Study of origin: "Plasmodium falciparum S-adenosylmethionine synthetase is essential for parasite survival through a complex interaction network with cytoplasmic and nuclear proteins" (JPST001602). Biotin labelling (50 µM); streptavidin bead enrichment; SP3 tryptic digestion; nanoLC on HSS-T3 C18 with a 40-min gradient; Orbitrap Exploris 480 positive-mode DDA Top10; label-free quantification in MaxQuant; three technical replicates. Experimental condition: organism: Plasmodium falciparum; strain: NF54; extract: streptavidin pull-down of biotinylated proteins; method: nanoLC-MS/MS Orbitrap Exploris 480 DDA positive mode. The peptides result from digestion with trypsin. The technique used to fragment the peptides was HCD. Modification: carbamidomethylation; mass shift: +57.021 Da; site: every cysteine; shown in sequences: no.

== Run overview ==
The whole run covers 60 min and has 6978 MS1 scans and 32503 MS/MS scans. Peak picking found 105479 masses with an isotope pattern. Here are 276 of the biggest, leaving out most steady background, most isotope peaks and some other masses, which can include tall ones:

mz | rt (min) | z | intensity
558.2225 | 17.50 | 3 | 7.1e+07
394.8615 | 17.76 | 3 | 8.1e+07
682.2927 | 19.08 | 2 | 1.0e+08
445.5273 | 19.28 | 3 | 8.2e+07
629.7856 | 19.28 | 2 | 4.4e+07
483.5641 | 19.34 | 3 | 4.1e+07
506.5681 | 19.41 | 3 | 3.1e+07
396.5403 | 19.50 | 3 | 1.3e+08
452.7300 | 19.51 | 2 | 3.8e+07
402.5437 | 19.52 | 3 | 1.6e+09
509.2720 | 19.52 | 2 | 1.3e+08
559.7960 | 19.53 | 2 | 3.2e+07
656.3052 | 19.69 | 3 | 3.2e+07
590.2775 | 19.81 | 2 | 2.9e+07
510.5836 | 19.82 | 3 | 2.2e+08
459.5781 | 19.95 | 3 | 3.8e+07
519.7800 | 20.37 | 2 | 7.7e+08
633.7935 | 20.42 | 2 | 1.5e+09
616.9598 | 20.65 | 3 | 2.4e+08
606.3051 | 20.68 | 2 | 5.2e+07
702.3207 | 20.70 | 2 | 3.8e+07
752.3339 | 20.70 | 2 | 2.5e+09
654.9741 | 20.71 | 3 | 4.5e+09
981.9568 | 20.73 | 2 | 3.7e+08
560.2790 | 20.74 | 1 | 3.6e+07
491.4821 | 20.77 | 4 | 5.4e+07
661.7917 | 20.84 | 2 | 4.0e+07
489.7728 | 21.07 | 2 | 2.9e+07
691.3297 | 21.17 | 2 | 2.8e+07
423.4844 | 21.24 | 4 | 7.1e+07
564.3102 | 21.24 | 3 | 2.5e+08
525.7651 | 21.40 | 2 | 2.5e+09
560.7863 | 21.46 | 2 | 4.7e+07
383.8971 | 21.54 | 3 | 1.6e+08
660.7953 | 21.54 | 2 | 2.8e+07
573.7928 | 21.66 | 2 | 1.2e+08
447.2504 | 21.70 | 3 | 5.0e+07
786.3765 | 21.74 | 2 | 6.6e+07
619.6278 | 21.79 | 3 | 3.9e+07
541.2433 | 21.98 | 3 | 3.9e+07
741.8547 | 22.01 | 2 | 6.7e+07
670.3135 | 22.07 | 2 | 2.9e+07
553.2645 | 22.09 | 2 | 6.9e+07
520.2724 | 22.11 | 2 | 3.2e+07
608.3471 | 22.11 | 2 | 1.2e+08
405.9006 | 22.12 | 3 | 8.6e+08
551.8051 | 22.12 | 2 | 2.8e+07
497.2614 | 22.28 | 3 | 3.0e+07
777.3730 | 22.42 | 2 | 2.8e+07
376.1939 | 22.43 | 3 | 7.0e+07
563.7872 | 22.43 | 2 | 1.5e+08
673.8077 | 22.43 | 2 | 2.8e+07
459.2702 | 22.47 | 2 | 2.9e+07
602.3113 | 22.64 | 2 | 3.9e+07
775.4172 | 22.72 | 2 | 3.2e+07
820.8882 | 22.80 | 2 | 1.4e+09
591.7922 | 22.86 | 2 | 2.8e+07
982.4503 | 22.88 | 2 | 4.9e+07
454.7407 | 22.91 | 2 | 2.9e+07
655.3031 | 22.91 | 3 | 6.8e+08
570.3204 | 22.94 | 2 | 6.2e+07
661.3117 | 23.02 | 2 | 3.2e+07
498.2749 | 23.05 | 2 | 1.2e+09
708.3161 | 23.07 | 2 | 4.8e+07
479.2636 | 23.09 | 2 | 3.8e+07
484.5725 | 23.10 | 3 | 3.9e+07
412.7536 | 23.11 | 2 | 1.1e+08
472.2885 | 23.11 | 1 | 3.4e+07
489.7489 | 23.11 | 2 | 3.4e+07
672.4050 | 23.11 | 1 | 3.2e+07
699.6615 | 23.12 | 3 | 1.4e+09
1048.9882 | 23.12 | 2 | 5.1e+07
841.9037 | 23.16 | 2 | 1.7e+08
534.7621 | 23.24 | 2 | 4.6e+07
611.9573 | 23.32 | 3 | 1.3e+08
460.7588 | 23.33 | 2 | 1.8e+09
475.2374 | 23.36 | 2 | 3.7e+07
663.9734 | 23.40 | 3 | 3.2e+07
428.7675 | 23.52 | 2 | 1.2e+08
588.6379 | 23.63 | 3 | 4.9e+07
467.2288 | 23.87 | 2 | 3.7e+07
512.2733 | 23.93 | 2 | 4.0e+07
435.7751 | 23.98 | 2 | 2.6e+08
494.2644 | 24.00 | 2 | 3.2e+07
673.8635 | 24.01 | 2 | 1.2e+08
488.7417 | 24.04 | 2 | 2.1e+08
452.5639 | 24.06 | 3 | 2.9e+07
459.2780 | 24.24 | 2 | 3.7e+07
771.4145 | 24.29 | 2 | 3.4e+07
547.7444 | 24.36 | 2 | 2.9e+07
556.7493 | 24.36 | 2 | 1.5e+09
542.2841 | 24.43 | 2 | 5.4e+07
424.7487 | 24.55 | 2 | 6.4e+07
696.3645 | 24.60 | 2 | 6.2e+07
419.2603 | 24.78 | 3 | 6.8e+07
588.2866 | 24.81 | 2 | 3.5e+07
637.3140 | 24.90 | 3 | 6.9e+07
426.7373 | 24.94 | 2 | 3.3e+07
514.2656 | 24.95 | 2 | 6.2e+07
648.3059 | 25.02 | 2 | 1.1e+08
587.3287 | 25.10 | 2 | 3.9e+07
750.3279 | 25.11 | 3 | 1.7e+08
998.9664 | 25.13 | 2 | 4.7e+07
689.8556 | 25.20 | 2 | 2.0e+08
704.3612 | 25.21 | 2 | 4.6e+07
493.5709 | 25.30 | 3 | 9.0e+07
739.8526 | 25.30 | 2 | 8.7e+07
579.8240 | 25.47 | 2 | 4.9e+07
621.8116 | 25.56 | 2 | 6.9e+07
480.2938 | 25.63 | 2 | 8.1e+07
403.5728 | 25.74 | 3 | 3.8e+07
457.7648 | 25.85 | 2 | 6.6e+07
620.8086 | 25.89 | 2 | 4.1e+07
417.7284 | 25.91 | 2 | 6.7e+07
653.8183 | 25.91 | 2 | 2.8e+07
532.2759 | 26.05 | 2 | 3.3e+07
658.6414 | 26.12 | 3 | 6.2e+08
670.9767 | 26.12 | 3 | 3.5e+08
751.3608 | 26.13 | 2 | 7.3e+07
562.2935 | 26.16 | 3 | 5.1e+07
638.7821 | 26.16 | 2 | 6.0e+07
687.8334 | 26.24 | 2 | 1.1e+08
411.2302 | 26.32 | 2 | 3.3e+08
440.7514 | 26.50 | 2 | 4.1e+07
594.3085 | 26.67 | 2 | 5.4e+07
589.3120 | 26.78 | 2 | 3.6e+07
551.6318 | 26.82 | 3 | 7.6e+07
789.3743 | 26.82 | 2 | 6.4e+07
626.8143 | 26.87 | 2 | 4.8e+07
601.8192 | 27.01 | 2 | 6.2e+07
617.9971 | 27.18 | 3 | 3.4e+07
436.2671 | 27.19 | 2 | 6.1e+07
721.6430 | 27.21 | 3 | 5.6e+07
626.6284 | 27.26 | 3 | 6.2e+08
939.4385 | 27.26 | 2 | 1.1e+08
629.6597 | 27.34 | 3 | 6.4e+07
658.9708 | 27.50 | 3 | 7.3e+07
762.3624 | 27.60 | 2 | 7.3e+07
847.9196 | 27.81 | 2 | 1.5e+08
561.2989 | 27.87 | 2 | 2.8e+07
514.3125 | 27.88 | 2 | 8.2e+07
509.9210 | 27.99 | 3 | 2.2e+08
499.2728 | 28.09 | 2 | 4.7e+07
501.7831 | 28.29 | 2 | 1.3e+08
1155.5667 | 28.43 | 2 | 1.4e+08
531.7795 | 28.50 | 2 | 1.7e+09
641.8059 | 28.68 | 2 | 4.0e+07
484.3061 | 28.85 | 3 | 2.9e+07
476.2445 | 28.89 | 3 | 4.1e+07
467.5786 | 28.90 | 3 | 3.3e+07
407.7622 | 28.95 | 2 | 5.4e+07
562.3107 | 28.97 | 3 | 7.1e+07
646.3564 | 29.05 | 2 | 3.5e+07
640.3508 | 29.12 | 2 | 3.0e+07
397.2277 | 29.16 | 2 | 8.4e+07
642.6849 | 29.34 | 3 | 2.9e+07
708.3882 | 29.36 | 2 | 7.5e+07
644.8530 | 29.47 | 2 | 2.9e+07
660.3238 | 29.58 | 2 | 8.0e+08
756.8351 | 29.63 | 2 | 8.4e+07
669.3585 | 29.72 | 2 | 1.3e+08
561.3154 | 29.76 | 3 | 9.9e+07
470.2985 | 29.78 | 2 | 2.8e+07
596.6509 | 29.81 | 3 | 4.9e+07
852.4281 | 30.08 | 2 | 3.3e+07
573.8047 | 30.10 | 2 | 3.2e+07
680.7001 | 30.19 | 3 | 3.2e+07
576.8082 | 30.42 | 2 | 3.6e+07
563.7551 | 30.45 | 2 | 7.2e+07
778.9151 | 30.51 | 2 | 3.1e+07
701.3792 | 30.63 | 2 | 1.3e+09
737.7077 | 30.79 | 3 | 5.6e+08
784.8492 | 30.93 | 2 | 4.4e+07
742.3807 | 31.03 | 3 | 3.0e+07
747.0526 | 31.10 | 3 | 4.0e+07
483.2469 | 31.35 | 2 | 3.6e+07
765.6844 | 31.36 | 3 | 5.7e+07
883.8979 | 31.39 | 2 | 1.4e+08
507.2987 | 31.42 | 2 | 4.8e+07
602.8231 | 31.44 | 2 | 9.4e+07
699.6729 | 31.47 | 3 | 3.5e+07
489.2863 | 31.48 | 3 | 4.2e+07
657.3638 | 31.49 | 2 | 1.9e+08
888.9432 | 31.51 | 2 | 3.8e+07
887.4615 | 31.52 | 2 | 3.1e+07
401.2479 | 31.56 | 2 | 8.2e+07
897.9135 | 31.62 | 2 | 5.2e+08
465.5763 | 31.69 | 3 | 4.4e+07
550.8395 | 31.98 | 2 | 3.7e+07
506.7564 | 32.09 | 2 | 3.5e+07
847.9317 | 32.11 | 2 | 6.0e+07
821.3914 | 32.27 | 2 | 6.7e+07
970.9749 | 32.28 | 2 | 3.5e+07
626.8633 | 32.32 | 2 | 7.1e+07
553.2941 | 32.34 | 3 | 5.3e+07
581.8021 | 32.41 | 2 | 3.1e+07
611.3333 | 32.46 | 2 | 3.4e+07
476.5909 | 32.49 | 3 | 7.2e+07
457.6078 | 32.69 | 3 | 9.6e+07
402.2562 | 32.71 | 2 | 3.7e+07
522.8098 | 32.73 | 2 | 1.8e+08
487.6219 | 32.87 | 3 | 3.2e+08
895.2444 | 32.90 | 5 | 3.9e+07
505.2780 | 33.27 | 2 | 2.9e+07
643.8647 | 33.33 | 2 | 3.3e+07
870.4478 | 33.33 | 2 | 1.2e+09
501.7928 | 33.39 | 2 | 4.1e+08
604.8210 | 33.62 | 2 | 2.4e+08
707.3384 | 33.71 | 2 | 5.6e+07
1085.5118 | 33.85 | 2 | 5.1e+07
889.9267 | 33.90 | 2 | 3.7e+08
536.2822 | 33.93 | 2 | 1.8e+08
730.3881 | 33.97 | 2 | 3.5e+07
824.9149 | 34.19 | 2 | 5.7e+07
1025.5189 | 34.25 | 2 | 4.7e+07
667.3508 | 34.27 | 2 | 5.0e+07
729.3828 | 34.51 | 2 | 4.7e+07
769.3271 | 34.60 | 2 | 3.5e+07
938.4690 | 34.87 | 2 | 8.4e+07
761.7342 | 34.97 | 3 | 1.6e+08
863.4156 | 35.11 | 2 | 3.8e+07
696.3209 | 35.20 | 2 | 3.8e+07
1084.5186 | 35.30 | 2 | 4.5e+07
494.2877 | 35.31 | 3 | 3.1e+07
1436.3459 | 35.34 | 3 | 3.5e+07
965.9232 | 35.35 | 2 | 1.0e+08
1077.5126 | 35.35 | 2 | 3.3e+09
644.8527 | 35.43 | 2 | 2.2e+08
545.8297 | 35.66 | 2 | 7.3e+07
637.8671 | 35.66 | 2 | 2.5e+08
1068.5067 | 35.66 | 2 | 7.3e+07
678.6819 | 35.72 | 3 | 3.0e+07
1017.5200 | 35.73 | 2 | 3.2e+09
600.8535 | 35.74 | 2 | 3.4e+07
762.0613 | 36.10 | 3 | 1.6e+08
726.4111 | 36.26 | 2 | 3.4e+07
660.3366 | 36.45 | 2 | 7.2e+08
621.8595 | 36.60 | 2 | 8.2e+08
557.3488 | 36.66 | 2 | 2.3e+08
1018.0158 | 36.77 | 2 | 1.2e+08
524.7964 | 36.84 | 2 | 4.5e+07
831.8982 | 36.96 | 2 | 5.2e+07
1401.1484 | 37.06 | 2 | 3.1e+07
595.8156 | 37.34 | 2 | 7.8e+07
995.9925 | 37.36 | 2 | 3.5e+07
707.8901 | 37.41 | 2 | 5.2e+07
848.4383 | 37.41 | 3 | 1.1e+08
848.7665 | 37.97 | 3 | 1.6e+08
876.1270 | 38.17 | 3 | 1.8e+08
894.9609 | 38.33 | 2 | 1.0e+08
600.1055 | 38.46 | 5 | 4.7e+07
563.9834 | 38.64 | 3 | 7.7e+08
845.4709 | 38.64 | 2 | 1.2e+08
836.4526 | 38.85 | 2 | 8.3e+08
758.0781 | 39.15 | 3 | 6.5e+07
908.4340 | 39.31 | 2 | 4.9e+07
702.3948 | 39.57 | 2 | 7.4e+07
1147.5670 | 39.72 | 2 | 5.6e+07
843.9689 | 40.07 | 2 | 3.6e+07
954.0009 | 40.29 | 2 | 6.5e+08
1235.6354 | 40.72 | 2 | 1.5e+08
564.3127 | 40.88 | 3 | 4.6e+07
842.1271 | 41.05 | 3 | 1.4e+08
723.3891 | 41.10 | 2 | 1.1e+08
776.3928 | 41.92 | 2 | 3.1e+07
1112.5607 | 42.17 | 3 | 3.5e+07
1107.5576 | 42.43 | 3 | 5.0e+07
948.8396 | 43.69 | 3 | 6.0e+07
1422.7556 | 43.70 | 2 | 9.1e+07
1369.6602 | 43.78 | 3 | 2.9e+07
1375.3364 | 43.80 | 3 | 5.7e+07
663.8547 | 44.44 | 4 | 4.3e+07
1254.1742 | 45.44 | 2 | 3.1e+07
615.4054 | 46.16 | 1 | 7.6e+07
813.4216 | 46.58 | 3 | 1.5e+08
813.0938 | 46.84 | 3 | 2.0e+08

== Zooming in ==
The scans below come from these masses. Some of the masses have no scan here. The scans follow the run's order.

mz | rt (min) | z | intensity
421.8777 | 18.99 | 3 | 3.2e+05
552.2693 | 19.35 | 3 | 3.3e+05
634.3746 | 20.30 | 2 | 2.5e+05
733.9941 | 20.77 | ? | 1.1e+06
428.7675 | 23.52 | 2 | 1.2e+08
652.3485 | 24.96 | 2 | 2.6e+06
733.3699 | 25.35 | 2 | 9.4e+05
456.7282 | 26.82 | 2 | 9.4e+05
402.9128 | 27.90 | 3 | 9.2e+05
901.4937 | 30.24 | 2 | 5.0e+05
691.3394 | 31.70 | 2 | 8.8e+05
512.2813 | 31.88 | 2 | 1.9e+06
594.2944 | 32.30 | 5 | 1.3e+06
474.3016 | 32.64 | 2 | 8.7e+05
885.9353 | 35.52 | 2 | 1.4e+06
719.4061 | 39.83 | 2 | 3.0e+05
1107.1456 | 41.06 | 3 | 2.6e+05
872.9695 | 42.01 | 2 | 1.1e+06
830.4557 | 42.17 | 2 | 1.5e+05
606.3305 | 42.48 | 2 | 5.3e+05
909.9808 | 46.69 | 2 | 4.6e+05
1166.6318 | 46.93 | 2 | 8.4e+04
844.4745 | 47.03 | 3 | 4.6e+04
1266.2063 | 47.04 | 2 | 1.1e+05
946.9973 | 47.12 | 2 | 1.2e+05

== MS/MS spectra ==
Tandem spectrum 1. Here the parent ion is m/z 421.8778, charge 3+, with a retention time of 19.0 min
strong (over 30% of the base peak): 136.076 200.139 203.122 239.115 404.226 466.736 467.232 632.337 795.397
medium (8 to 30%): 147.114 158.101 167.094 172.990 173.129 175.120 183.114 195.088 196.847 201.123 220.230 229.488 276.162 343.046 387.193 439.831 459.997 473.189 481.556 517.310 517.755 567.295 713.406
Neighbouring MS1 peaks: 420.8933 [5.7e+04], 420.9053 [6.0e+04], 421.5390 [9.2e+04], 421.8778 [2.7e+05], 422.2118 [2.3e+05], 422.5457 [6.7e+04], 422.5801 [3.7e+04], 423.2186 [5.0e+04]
Interpreted peaks: 136.076 [Y immonium]; 173.129 [int. VT-CO]; 175.120 [y1]; 183.114 [int. VT-H2O]; 201.123 [int. VT]; 203.122 [a2]; 239.115 [int. TH]; 276.162 [y2]; 387.193 [y3-NH3]; 404.226 [y3]; 466.736 [y7++]; 517.310 [y4]; 632.337 [y5]; 795.397 [y6]
ID: MVTHYDIQTR
Est. probability: 99%
Runners-up: none in contention

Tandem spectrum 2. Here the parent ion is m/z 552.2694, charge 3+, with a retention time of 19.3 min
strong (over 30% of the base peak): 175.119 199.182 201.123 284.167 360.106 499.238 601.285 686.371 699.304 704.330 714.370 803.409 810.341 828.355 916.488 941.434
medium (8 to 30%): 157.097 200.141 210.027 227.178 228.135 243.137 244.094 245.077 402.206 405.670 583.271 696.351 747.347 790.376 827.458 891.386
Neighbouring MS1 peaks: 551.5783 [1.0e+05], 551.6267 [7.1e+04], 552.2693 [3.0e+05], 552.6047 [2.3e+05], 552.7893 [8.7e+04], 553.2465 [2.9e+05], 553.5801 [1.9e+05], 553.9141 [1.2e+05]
Interpreted peaks: 199.182 [int. LI-CO]; 227.178 [int. LI]; 243.137 [int. EL]; 245.077 [int. DE]; 360.106 [int. DDE]; 405.670 [y7-H2O++]; 583.271 [b5-H2O]; 601.285 [b5]; 686.371 [a6]; 696.351 [b6-H2O]; 699.304 [y6]; 714.370 [b6]; 810.341 [y7-H2O]; 827.458 [b7]; 828.355 [y7]; 941.434 [y8]
ID: KDDELIIEGEHNDK
Est. probability: 90%
Runners-up: none in contention

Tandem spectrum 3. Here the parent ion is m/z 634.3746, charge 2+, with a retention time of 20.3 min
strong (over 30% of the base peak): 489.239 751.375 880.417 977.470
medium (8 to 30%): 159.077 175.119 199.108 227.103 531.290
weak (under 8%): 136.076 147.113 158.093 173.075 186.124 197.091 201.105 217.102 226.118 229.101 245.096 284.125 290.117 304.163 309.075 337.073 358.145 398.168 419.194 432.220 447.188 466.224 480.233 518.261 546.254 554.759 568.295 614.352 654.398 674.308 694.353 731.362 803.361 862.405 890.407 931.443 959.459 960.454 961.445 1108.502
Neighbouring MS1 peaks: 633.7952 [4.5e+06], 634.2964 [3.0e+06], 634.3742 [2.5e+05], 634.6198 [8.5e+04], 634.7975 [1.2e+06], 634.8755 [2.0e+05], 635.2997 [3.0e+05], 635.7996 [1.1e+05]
Interpreted peaks: 147.113 [y1]; 226.118 [b2-NH3]; 614.352 [y5]; 654.398 [b6]
ID: KNLQAVPQIEK
Est. probability: 60%
Runners-up: none in contention
Likely also present: SAMPEGYVQER (2+, m/z 633.79): 159.077 [b2]; 175.119 [y1]; 290.117 [b3]; 304.163 [y2]; 432.220 [y3]; 531.290 [y4]; 694.353 [y5]; 751.375 [y6]; 880.417 [y7]; 977.470 [y8]; 1108.502 [y9]

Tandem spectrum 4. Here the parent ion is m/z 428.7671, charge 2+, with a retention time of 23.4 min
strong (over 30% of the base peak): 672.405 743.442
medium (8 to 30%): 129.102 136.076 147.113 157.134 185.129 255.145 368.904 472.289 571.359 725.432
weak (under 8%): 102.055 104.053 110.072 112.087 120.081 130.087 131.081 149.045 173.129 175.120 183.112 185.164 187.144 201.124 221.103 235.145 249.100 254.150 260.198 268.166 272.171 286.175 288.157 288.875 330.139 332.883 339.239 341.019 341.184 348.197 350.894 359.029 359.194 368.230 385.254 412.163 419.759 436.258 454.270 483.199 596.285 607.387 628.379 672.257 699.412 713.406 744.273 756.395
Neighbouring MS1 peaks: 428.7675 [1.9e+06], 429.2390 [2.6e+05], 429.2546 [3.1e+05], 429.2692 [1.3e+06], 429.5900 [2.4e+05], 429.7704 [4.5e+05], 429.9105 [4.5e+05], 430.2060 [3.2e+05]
Interpreted peaks: none
ID: none found

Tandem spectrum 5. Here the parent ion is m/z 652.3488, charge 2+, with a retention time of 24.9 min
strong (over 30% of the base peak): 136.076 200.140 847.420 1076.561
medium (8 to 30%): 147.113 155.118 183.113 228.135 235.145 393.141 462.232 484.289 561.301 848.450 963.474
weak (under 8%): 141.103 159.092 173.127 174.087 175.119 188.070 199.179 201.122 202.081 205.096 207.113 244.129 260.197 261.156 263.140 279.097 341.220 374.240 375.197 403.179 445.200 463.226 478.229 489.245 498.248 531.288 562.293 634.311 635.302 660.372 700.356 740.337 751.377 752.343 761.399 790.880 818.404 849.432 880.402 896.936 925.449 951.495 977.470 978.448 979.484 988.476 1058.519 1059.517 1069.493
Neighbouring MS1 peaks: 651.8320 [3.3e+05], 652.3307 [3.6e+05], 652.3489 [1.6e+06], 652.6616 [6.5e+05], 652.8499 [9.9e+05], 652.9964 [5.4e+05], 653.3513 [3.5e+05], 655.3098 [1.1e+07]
Interpreted peaks: 147.113 [y1]; 173.127 [int. TV-CO]; 174.087 [int. SN-CO]; 183.113 [int. TV-H2O]; 200.140 [a2]; 201.122 [int. TV]; 202.081 [int. SN]; 228.135 [b2]; 244.129 [y2-NH3]; 261.156 [y2]; 341.220 [b3]; 375.197 [y3]; 445.200 [y4-NH3]; 462.232 [y4]; 561.301 [y5]; 660.372 [y6]; 848.450 [y8]; 963.474 [y9]; 1076.561 [y10]
ID: NILDSTVVSNNK
Est. probability: 99%
Runners-up: none in contention

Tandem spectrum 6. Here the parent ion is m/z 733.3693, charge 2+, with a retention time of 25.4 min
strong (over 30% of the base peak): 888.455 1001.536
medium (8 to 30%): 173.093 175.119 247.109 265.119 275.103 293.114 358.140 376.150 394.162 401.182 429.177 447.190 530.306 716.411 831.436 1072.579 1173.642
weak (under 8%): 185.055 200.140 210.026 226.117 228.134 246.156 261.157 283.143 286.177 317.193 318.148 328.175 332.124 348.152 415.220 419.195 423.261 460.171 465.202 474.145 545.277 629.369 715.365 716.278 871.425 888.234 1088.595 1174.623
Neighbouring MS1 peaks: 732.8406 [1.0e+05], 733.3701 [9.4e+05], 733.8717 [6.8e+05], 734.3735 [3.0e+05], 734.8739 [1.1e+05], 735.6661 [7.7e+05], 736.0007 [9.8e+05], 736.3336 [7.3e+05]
Interpreted peaks: 173.093 [int. TA]; 175.119 [y1]; 246.156 [y2]; 265.119 [a2]; 275.103 [b2-H2O]; 286.177 [int. TAL]; 293.114 [b2]; 317.193 [y3]; 376.150 [b3-H2O]; 394.162 [b3]; 447.190 [b4-H2O]; 465.202 [b4]; 530.306 [y5]; 629.369 [y6]; 716.411 [y7]; 831.436 [y8]; 871.425 [y9-NH3]; 888.455 [y9]; 1001.536 [y10]; 1072.579 [y11]; 1173.642 [y12]
ID: EYTALGDSVNVAAR
Est. probability: 99%
Runners-up: none in contention

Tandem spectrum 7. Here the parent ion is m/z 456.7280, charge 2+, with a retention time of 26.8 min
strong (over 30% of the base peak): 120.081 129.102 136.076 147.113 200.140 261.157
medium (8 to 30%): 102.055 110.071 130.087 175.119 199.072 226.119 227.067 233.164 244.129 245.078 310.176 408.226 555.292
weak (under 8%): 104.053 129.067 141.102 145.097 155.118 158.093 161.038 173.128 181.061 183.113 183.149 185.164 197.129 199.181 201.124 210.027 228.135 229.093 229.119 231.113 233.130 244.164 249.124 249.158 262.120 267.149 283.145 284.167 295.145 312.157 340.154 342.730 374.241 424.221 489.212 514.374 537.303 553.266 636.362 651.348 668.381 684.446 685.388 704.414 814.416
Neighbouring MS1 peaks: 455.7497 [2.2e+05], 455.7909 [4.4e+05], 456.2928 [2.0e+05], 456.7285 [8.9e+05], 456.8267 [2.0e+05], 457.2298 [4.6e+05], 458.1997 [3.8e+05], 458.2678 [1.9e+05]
Interpreted peaks: 102.055 [a1]; 120.081 [F immonium]; 129.102 [y1-H2O]; 130.087 [y1-NH3]; 147.113 [y1]; 201.124 [int. DI-CO]; 227.067 [b2-H2O]; 229.119 [int. DI]; 244.129 [y2-NH3]; 245.078 [b2]; 261.157 [y2]; 262.120 [int. FN]; 267.149 [int. FF-CO]; 295.145 [int. FF]; 340.154 [b3-H2O]; 408.226 [y3]; 555.292 [y4]; 651.348 [y5-NH3]; 668.381 [y5]
ID: EDIFFNK
Est. probability: 99%
Runners-up: none in contention

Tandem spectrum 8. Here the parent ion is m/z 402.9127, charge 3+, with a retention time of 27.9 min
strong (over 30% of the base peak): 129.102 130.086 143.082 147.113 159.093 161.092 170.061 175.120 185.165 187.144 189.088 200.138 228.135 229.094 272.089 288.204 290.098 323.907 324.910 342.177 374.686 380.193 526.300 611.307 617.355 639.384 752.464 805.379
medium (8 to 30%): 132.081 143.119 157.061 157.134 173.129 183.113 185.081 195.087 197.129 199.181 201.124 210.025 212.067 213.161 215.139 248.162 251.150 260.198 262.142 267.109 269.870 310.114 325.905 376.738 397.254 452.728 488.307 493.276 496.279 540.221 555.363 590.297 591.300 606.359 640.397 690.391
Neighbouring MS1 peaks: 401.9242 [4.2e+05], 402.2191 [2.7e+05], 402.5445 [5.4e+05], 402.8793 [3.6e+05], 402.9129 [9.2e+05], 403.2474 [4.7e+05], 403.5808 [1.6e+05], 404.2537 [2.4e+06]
Interpreted peaks: 129.102 [y1-H2O]; 130.086 [y1-NH3]; 147.113 [y1]; 200.138 [a2]; 228.135 [b2]; 260.198 [y2]; 342.177 [b3]; 376.738 [y6++]; 380.193 [int. IEH]; 397.254 [y3]; 493.276 [int. LIEH]; 526.300 [y4]; 639.384 [y5]; 752.464 [y6]
ID: LNNILIEHIK
Est. probability: 99%
Runners-up: none in contention

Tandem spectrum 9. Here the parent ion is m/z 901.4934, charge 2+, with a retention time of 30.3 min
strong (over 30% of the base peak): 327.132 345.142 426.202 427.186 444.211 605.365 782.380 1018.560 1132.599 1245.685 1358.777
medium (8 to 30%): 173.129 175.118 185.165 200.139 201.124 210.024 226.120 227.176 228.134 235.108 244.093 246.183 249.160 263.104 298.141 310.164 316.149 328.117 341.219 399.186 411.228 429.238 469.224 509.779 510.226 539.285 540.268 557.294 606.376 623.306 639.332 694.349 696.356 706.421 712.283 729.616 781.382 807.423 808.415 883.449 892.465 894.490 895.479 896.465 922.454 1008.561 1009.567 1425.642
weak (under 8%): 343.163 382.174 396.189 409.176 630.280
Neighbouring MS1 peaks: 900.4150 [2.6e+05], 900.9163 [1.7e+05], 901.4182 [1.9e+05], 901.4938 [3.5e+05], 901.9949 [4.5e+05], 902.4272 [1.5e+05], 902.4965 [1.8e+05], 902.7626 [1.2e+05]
Interpreted peaks: 173.129 [int. TV-CO]; 200.139 [int. IN-CO]; 201.124 [int. TV]; 226.120 [int. PQ]; 227.176 [int. II]; 228.134 [int. IN]; 244.093 [b2]; 246.183 [y2]; 298.141 [int. DTV-H2O]; 316.149 [int. DTV]; 327.132 [b3-H2O]; 328.117 [b3-NH3]; 341.219 [int. IIN]; 345.142 [b3]; 426.202 [b4-H2O]; 427.186 [b4-NH3]; 429.238 [int. DTVI]; 444.211 [b4]; 509.779 [y9++]; 539.285 [b5-H2O]; 540.268 [b5-NH3]; 557.294 [b5]; 605.365 [y5]; 706.421 [y6]; 1018.560 [y9]; 1132.599 [y10]; 1245.685 [y11]; 1358.777 [y12]
ID: QDTVIINPQSTPYVVK
Est. probability: 99%
Runners-up: none in contention

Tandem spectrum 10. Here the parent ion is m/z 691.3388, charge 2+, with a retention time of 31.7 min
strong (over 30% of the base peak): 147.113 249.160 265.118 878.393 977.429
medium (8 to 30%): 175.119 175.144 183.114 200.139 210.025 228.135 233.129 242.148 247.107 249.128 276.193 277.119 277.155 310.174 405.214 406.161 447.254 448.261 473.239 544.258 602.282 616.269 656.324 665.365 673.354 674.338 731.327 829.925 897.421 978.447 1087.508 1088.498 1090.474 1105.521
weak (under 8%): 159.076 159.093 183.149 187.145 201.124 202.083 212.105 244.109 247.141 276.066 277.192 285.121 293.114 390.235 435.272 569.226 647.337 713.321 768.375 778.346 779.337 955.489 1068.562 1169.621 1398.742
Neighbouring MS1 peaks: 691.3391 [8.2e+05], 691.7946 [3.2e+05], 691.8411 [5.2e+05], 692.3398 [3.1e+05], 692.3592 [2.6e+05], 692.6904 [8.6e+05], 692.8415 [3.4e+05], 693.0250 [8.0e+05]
Interpreted peaks: 147.113 [y1]; 249.160 [a2]; 277.155 [b2]; 310.174 [y2]; 405.214 [b3]; 406.161 [int. FEE]; 473.239 [y3]; 544.258 [y8-H2O++]; 569.226 [int. FEEY]; 602.282 [y4]; 713.321 [y5-H2O]; 731.327 [y5]; 878.393 [y6]; 1087.508 [y8-H2O]; 1088.498 [y8-NH3]; 1105.521 [y8]
ID: YIQVFEEYYK
Est. probability: 99%
Runners-up: none in contention

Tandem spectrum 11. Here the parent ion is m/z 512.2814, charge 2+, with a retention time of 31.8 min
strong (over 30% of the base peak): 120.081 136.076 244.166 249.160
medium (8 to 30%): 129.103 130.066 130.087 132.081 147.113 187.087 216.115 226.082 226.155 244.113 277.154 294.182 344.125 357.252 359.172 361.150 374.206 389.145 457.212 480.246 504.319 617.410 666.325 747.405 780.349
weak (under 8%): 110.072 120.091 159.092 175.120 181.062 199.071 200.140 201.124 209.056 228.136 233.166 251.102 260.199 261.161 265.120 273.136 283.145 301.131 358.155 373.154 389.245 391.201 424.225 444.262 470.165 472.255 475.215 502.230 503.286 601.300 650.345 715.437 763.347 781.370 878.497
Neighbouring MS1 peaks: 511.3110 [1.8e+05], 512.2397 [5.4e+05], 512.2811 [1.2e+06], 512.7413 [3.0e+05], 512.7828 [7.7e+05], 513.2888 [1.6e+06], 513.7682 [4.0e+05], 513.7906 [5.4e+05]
Interpreted peaks: 120.081 [F immonium]; 129.103 [y1-H2O]; 130.087 [y1-NH3]; 136.076 [Y immonium]; 147.113 [y1]; 226.082 [b2-H2O]; 226.155 [y2-H2O]; 233.166 [int. LF-CO]; 244.166 [y2]; 249.160 [int. YL-CO]; 261.161 [int. LF]; 277.154 [int. YL]; 357.252 [y3]; 389.145 [b3-H2O]; 391.201 [int. NYL]; 424.225 [int. YLF]; 502.230 [b4-H2O]; 504.319 [y4]; 617.410 [y5]
ID: ENYLFLPK
Est. probability: 90%
Runners-up: YLPFNLEK (prob. 5%)
Different peptides fit this precursor.

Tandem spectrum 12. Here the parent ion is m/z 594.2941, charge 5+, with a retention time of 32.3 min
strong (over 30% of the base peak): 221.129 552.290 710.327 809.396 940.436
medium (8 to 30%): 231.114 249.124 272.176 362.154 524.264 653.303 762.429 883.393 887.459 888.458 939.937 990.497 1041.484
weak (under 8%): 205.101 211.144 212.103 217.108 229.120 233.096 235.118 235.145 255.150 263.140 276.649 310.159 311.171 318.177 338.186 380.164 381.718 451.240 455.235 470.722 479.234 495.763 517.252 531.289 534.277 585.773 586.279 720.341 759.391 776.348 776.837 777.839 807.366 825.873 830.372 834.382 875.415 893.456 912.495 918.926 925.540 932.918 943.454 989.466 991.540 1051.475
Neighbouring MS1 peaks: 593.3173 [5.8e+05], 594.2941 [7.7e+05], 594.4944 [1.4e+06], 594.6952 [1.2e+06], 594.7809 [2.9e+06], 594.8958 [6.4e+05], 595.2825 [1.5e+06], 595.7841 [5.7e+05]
Interpreted peaks: 229.120 [b2]; 276.649 [y5++]; 318.177 [y3]; 381.718 [y7++]; 455.235 [y4]; 495.763 [y9++]; 552.290 [y5]; 762.429 [y7]; 830.372 [b7]; 834.382 [b14++]; 939.937 [b16++]; 943.454 [b8]; 989.466 [b17++]
ID: IDVSHYDIESLEHEPNVPMPIPHGNK
Est. probability: 90%
Runners-up: none in contention
Likely also present: FTMVGEWYR (2+, m/z 594.78): 249.124 [b2]; 338.186 [y2]; 380.164 [b3]; 479.234 [b4]; 524.264 [y3]; 653.303 [y4]; 710.327 [y5]; 809.396 [y6]; 940.436 [y7]; 1041.484 [y8]

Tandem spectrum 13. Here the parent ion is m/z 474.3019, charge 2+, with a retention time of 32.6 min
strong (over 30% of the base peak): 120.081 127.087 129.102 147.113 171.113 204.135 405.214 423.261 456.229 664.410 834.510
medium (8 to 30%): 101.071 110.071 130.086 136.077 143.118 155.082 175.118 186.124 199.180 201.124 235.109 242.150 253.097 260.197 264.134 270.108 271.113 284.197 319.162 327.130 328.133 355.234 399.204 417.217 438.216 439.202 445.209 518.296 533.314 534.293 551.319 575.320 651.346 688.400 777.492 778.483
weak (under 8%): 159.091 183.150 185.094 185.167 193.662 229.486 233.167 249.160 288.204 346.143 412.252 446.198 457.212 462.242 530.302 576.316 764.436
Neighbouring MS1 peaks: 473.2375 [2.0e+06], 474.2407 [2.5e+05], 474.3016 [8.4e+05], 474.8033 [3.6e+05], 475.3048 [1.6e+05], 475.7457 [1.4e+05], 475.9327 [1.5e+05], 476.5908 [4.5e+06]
Interpreted peaks: 101.071 [Q immonium]; 129.102 [y1-H2O]; 130.086 [y1-NH3]; 136.077 [Y immonium]; 143.118 [a2]; 147.113 [y1]; 171.113 [b2]; 260.197 [y2]; 284.197 [b3]; 355.234 [int. LIQ]; 405.214 [int. IQY]; 423.261 [y3]; 518.296 [int. LIQY]; 534.293 [y4-NH3]; 551.319 [y4]; 664.410 [y5]; 688.400 [b6]; 777.492 [y6]; 834.510 [y7]
ID: IGLIQYIK
Est. probability: 99%
Runners-up: none in contention

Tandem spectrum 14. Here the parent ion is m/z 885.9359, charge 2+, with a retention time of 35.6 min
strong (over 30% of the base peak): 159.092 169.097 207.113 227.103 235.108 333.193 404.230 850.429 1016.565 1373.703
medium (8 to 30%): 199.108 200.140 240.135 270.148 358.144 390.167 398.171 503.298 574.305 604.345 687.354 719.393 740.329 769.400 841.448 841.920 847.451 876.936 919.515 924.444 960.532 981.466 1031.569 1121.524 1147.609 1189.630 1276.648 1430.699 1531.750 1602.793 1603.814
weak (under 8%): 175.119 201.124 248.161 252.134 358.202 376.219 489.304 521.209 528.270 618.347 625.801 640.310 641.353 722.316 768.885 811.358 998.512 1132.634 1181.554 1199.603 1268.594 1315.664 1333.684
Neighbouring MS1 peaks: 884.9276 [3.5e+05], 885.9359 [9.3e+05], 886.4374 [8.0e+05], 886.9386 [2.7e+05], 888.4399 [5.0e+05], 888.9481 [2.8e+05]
Interpreted peaks: 207.113 [a2]; 235.108 [b2]; 248.161 [y2]; 358.144 [int. PEM]; 376.219 [y3]; 390.167 [int. YPE]; 398.171 [b3]; 489.304 [y4]; 521.209 [int. YPEM]; 528.270 [int. PSLTE]; 574.305 [y10++]; 618.347 [y5]; 641.353 [int. PSLTEI]; 687.354 [y12++]; 719.393 [y6]; 768.885 [y13++]; 876.936 [precursor-H2O++]; 919.515 [y8]; 1016.565 [y9]; 1147.609 [y10]; 1276.648 [y11]; 1373.703 [y12]
ID: SFYPEMPSLTEIQTK
Est. probability: 99%
Runners-up: none in contention

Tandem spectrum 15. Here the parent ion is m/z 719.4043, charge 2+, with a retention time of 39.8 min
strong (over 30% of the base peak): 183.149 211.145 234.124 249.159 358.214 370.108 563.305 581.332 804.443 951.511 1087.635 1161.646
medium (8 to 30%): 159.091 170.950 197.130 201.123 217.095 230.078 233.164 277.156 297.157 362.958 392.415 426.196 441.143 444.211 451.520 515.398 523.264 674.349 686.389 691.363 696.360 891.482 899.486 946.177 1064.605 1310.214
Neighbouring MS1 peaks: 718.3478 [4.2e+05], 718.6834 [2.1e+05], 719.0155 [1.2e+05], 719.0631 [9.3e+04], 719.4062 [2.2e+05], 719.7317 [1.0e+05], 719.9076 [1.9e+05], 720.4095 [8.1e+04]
Interpreted peaks: 249.159 [a2]; 277.156 [b2]; 358.214 [int. PLF]; 563.305 [y5]; 581.332 [y10++]; 686.389 [int. PLFIQS]; 691.363 [y6]; 804.443 [y7]; 951.511 [y8]; 1064.605 [y9]; 1161.646 [y10]
ID: YLPLFIQSIESK
Est. probability: 99%
Runners-up: none in contention

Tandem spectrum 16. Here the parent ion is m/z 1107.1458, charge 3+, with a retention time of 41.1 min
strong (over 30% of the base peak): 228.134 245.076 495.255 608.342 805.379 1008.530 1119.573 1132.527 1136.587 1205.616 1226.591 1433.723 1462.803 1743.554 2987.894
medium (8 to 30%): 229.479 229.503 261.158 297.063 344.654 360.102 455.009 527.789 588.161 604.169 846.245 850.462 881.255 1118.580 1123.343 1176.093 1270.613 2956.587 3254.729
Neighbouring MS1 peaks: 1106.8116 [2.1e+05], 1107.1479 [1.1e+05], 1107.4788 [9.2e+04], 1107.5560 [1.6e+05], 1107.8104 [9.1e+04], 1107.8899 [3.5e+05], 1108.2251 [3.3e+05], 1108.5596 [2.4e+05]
Interpreted peaks: 228.134 [int. VQ]; 245.076 [int. DE]; 261.158 [y2]; 360.102 [int. DDE]; 495.255 [y4]; 588.161 [b5-NH3]; 608.342 [y5]; 846.245 [b7-NH3]; 850.462 [y7]; 1008.530 [y9]; 1118.580 [y10-H2O]; 1119.573 [y10-NH3]; 1123.343 [b9-NH3]; 1136.587 [y10]; 1462.803 [y14]; 1743.554 [b14]
ID: QMDDDEENYDEDDEIGGLVQSAEIISFNK as its M+1 isotope
Est. probability: 90%
Runners-up: none in contention

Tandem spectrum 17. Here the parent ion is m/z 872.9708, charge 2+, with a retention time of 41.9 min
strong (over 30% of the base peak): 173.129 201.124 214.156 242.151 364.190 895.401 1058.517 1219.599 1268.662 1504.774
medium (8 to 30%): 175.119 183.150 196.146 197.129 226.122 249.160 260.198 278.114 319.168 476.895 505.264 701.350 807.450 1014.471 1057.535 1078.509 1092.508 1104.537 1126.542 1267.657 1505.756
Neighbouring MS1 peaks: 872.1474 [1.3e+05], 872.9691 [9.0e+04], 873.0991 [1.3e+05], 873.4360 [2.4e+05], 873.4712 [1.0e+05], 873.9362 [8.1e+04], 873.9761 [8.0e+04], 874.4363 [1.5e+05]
Interpreted peaks: none
ID: no reliable match

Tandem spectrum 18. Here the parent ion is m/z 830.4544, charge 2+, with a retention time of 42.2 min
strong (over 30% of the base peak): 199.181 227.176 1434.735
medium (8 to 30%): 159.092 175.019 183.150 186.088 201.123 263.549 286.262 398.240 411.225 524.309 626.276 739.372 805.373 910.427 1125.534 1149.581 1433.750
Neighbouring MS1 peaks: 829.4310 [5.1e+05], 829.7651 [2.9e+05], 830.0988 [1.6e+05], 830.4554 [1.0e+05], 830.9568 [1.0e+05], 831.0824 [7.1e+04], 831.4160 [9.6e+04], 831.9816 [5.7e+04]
Interpreted peaks: 199.181 [a2]; 227.176 [b2]; 398.240 [b4]; 411.225 [y3]; 524.309 [y4]; 1149.581 [y9]; 1433.750 [y12]
ID: LIGNIDSYFLLYTK
Est. probability: 90%
Runners-up: none in contention

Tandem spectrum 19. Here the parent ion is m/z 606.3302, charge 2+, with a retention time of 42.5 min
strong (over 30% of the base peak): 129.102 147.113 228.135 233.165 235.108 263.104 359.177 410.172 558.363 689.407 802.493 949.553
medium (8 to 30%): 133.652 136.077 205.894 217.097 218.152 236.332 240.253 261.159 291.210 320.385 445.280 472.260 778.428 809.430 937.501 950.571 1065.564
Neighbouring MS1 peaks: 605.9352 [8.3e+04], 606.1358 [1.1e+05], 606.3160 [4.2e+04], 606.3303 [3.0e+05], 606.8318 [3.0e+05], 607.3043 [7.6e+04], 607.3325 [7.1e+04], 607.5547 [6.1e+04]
Interpreted peaks: 129.102 [y1-H2O]; 147.113 [y1]; 218.152 [y2]; 228.135 [int. LN]; 233.165 [int. FL-CO]; 235.108 [a2]; 261.159 [int. FL]; 263.104 [b2]; 359.177 [int. MLN]; 410.172 [b3]; 445.280 [y4]; 472.260 [int. LMLN]; 558.363 [y5]; 689.407 [y6]; 802.493 [y7]; 949.553 [y8]; 1065.564 [b9]
ID: FDFLMLNIAK
Est. probability: 99%
Runners-up: none in contention

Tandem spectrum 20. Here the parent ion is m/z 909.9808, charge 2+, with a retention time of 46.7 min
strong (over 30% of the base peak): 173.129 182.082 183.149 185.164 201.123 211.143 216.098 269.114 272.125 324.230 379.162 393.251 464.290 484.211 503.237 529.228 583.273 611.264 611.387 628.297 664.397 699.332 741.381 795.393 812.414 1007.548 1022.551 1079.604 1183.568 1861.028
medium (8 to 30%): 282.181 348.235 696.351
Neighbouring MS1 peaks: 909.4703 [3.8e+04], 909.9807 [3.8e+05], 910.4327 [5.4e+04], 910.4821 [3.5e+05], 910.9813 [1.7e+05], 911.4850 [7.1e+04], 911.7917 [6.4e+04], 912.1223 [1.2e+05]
Interpreted peaks: 173.129 [int. IS-CO]; 182.082 [y1]; 183.149 [int. PL-CO]; 201.123 [int. IS]; 211.143 [int. PL]; 216.098 [int. SQ]; 269.114 [y2]; 272.125 [b3]; 282.181 [int. IAP]; 324.230 [int. PLI]; 379.162 [y3-H2O]; 484.211 [y4]; 611.264 [b6-NH3]; 628.297 [b6]; 741.381 [b7]; 795.393 [b8-NH3]; 812.414 [b8]; 1007.548 [y9]; 1022.551 [b10]
ID: VGDENLIAPLISLSQSY
Est. probability: 99%
Runners-up: none in contention

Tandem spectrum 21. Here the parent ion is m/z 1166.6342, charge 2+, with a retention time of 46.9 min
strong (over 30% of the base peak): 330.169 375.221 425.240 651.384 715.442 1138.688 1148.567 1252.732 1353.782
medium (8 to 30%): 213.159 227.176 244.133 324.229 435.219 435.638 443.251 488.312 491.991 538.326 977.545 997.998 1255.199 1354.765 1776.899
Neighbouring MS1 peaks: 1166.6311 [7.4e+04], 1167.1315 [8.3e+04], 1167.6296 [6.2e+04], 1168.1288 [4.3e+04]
Interpreted peaks: 213.159 [int. VI]; 227.176 [int. LL]; 330.169 [b3]; 375.221 [y3]; 425.240 [b4-H2O]; 443.251 [b4]; 488.312 [y4]; 538.326 [b5-H2O]; 651.384 [int. PLNVQV]; 715.442 [y6]; 1138.688 [y10]; 1252.732 [y11]; 1353.782 [y12]; 1776.899 [y15]
ID: TLDLLYEMTNPLNVQVIVEK
Est. probability: 90%
Runners-up: none in contention

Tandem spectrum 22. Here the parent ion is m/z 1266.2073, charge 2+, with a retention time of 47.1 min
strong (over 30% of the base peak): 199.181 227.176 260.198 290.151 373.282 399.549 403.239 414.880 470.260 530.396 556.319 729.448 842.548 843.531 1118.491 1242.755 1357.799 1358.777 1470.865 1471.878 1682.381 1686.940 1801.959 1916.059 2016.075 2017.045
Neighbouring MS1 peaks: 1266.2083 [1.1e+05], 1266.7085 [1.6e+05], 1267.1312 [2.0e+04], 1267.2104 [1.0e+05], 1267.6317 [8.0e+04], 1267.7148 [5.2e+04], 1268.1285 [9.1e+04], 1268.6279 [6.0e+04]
Interpreted peaks: 199.181 [a2]; 227.176 [b2]; 260.198 [y2]; 290.151 [int. FAA]; 373.282 [y3]; 470.260 [int. LIDQ]; 729.448 [y6]; 842.548 [y7]; 1242.755 [y11]; 1357.799 [y12]; 1470.865 [y13]; 1471.878 [y13 isotope]; 1686.940 [y15]; 2016.075 [y18]
ID: LLFAATNNDTIDSSLLIDQIIIK
Est. probability: 90%
Runners-up: none in contention

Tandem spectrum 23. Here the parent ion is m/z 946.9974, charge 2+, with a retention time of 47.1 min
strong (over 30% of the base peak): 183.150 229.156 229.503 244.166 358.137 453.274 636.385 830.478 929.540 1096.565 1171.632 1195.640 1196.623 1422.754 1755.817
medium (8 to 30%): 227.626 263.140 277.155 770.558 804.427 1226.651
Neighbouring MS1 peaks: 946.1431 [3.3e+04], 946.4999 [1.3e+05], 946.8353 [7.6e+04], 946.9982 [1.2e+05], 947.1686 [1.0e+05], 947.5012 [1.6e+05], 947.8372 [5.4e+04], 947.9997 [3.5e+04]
Interpreted peaks: 358.137 [b3]; 1096.565 [y9]; 1195.640 [y10]; 1422.754 [y12]
ID: NDQLNIVTDMIVNLYK
Est. probability: 90%
Runners-up: none in contention

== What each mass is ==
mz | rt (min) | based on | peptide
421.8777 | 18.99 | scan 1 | MVTHYDIQTR
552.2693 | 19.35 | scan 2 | KDDELIIEGEHNDK
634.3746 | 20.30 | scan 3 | KNLQAVPQIEK (uncertain)
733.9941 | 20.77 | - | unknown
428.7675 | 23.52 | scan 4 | unknown
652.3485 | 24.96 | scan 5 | NILDSTVVSNNK
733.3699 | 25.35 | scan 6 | EYTALGDSVNVAAR
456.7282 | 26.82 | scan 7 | EDIFFNK
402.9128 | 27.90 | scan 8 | LNNILIEHIK
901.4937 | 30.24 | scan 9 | QDTVIINPQSTPYVVK
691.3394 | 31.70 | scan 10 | YIQVFEEYYK
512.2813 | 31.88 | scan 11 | ENYLFLPK
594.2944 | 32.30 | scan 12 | IDVSHYDIESLEHEPNVPMPIPHGNK
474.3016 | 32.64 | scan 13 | IGLIQYIK
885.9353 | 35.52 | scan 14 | SFYPEMPSLTEIQTK
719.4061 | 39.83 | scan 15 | YLPLFIQSIESK
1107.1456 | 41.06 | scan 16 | QMDDDEENYDEDDEIGGLVQSAEIISFNK as its M+1 isotope
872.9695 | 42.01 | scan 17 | unknown
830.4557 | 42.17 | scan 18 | LIGNIDSYFLLYTK
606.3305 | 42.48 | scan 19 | FDFLMLNIAK
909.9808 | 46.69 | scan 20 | VGDENLIAPLISLSQSY
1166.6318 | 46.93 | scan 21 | TLDLLYEMTNPLNVQVIVEK
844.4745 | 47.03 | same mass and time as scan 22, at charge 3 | LLFAATNNDTIDSSLLIDQIIIK
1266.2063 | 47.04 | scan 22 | LLFAATNNDTIDSSLLIDQIIIK
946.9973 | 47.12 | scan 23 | NDQLNIVTDMIVNLYK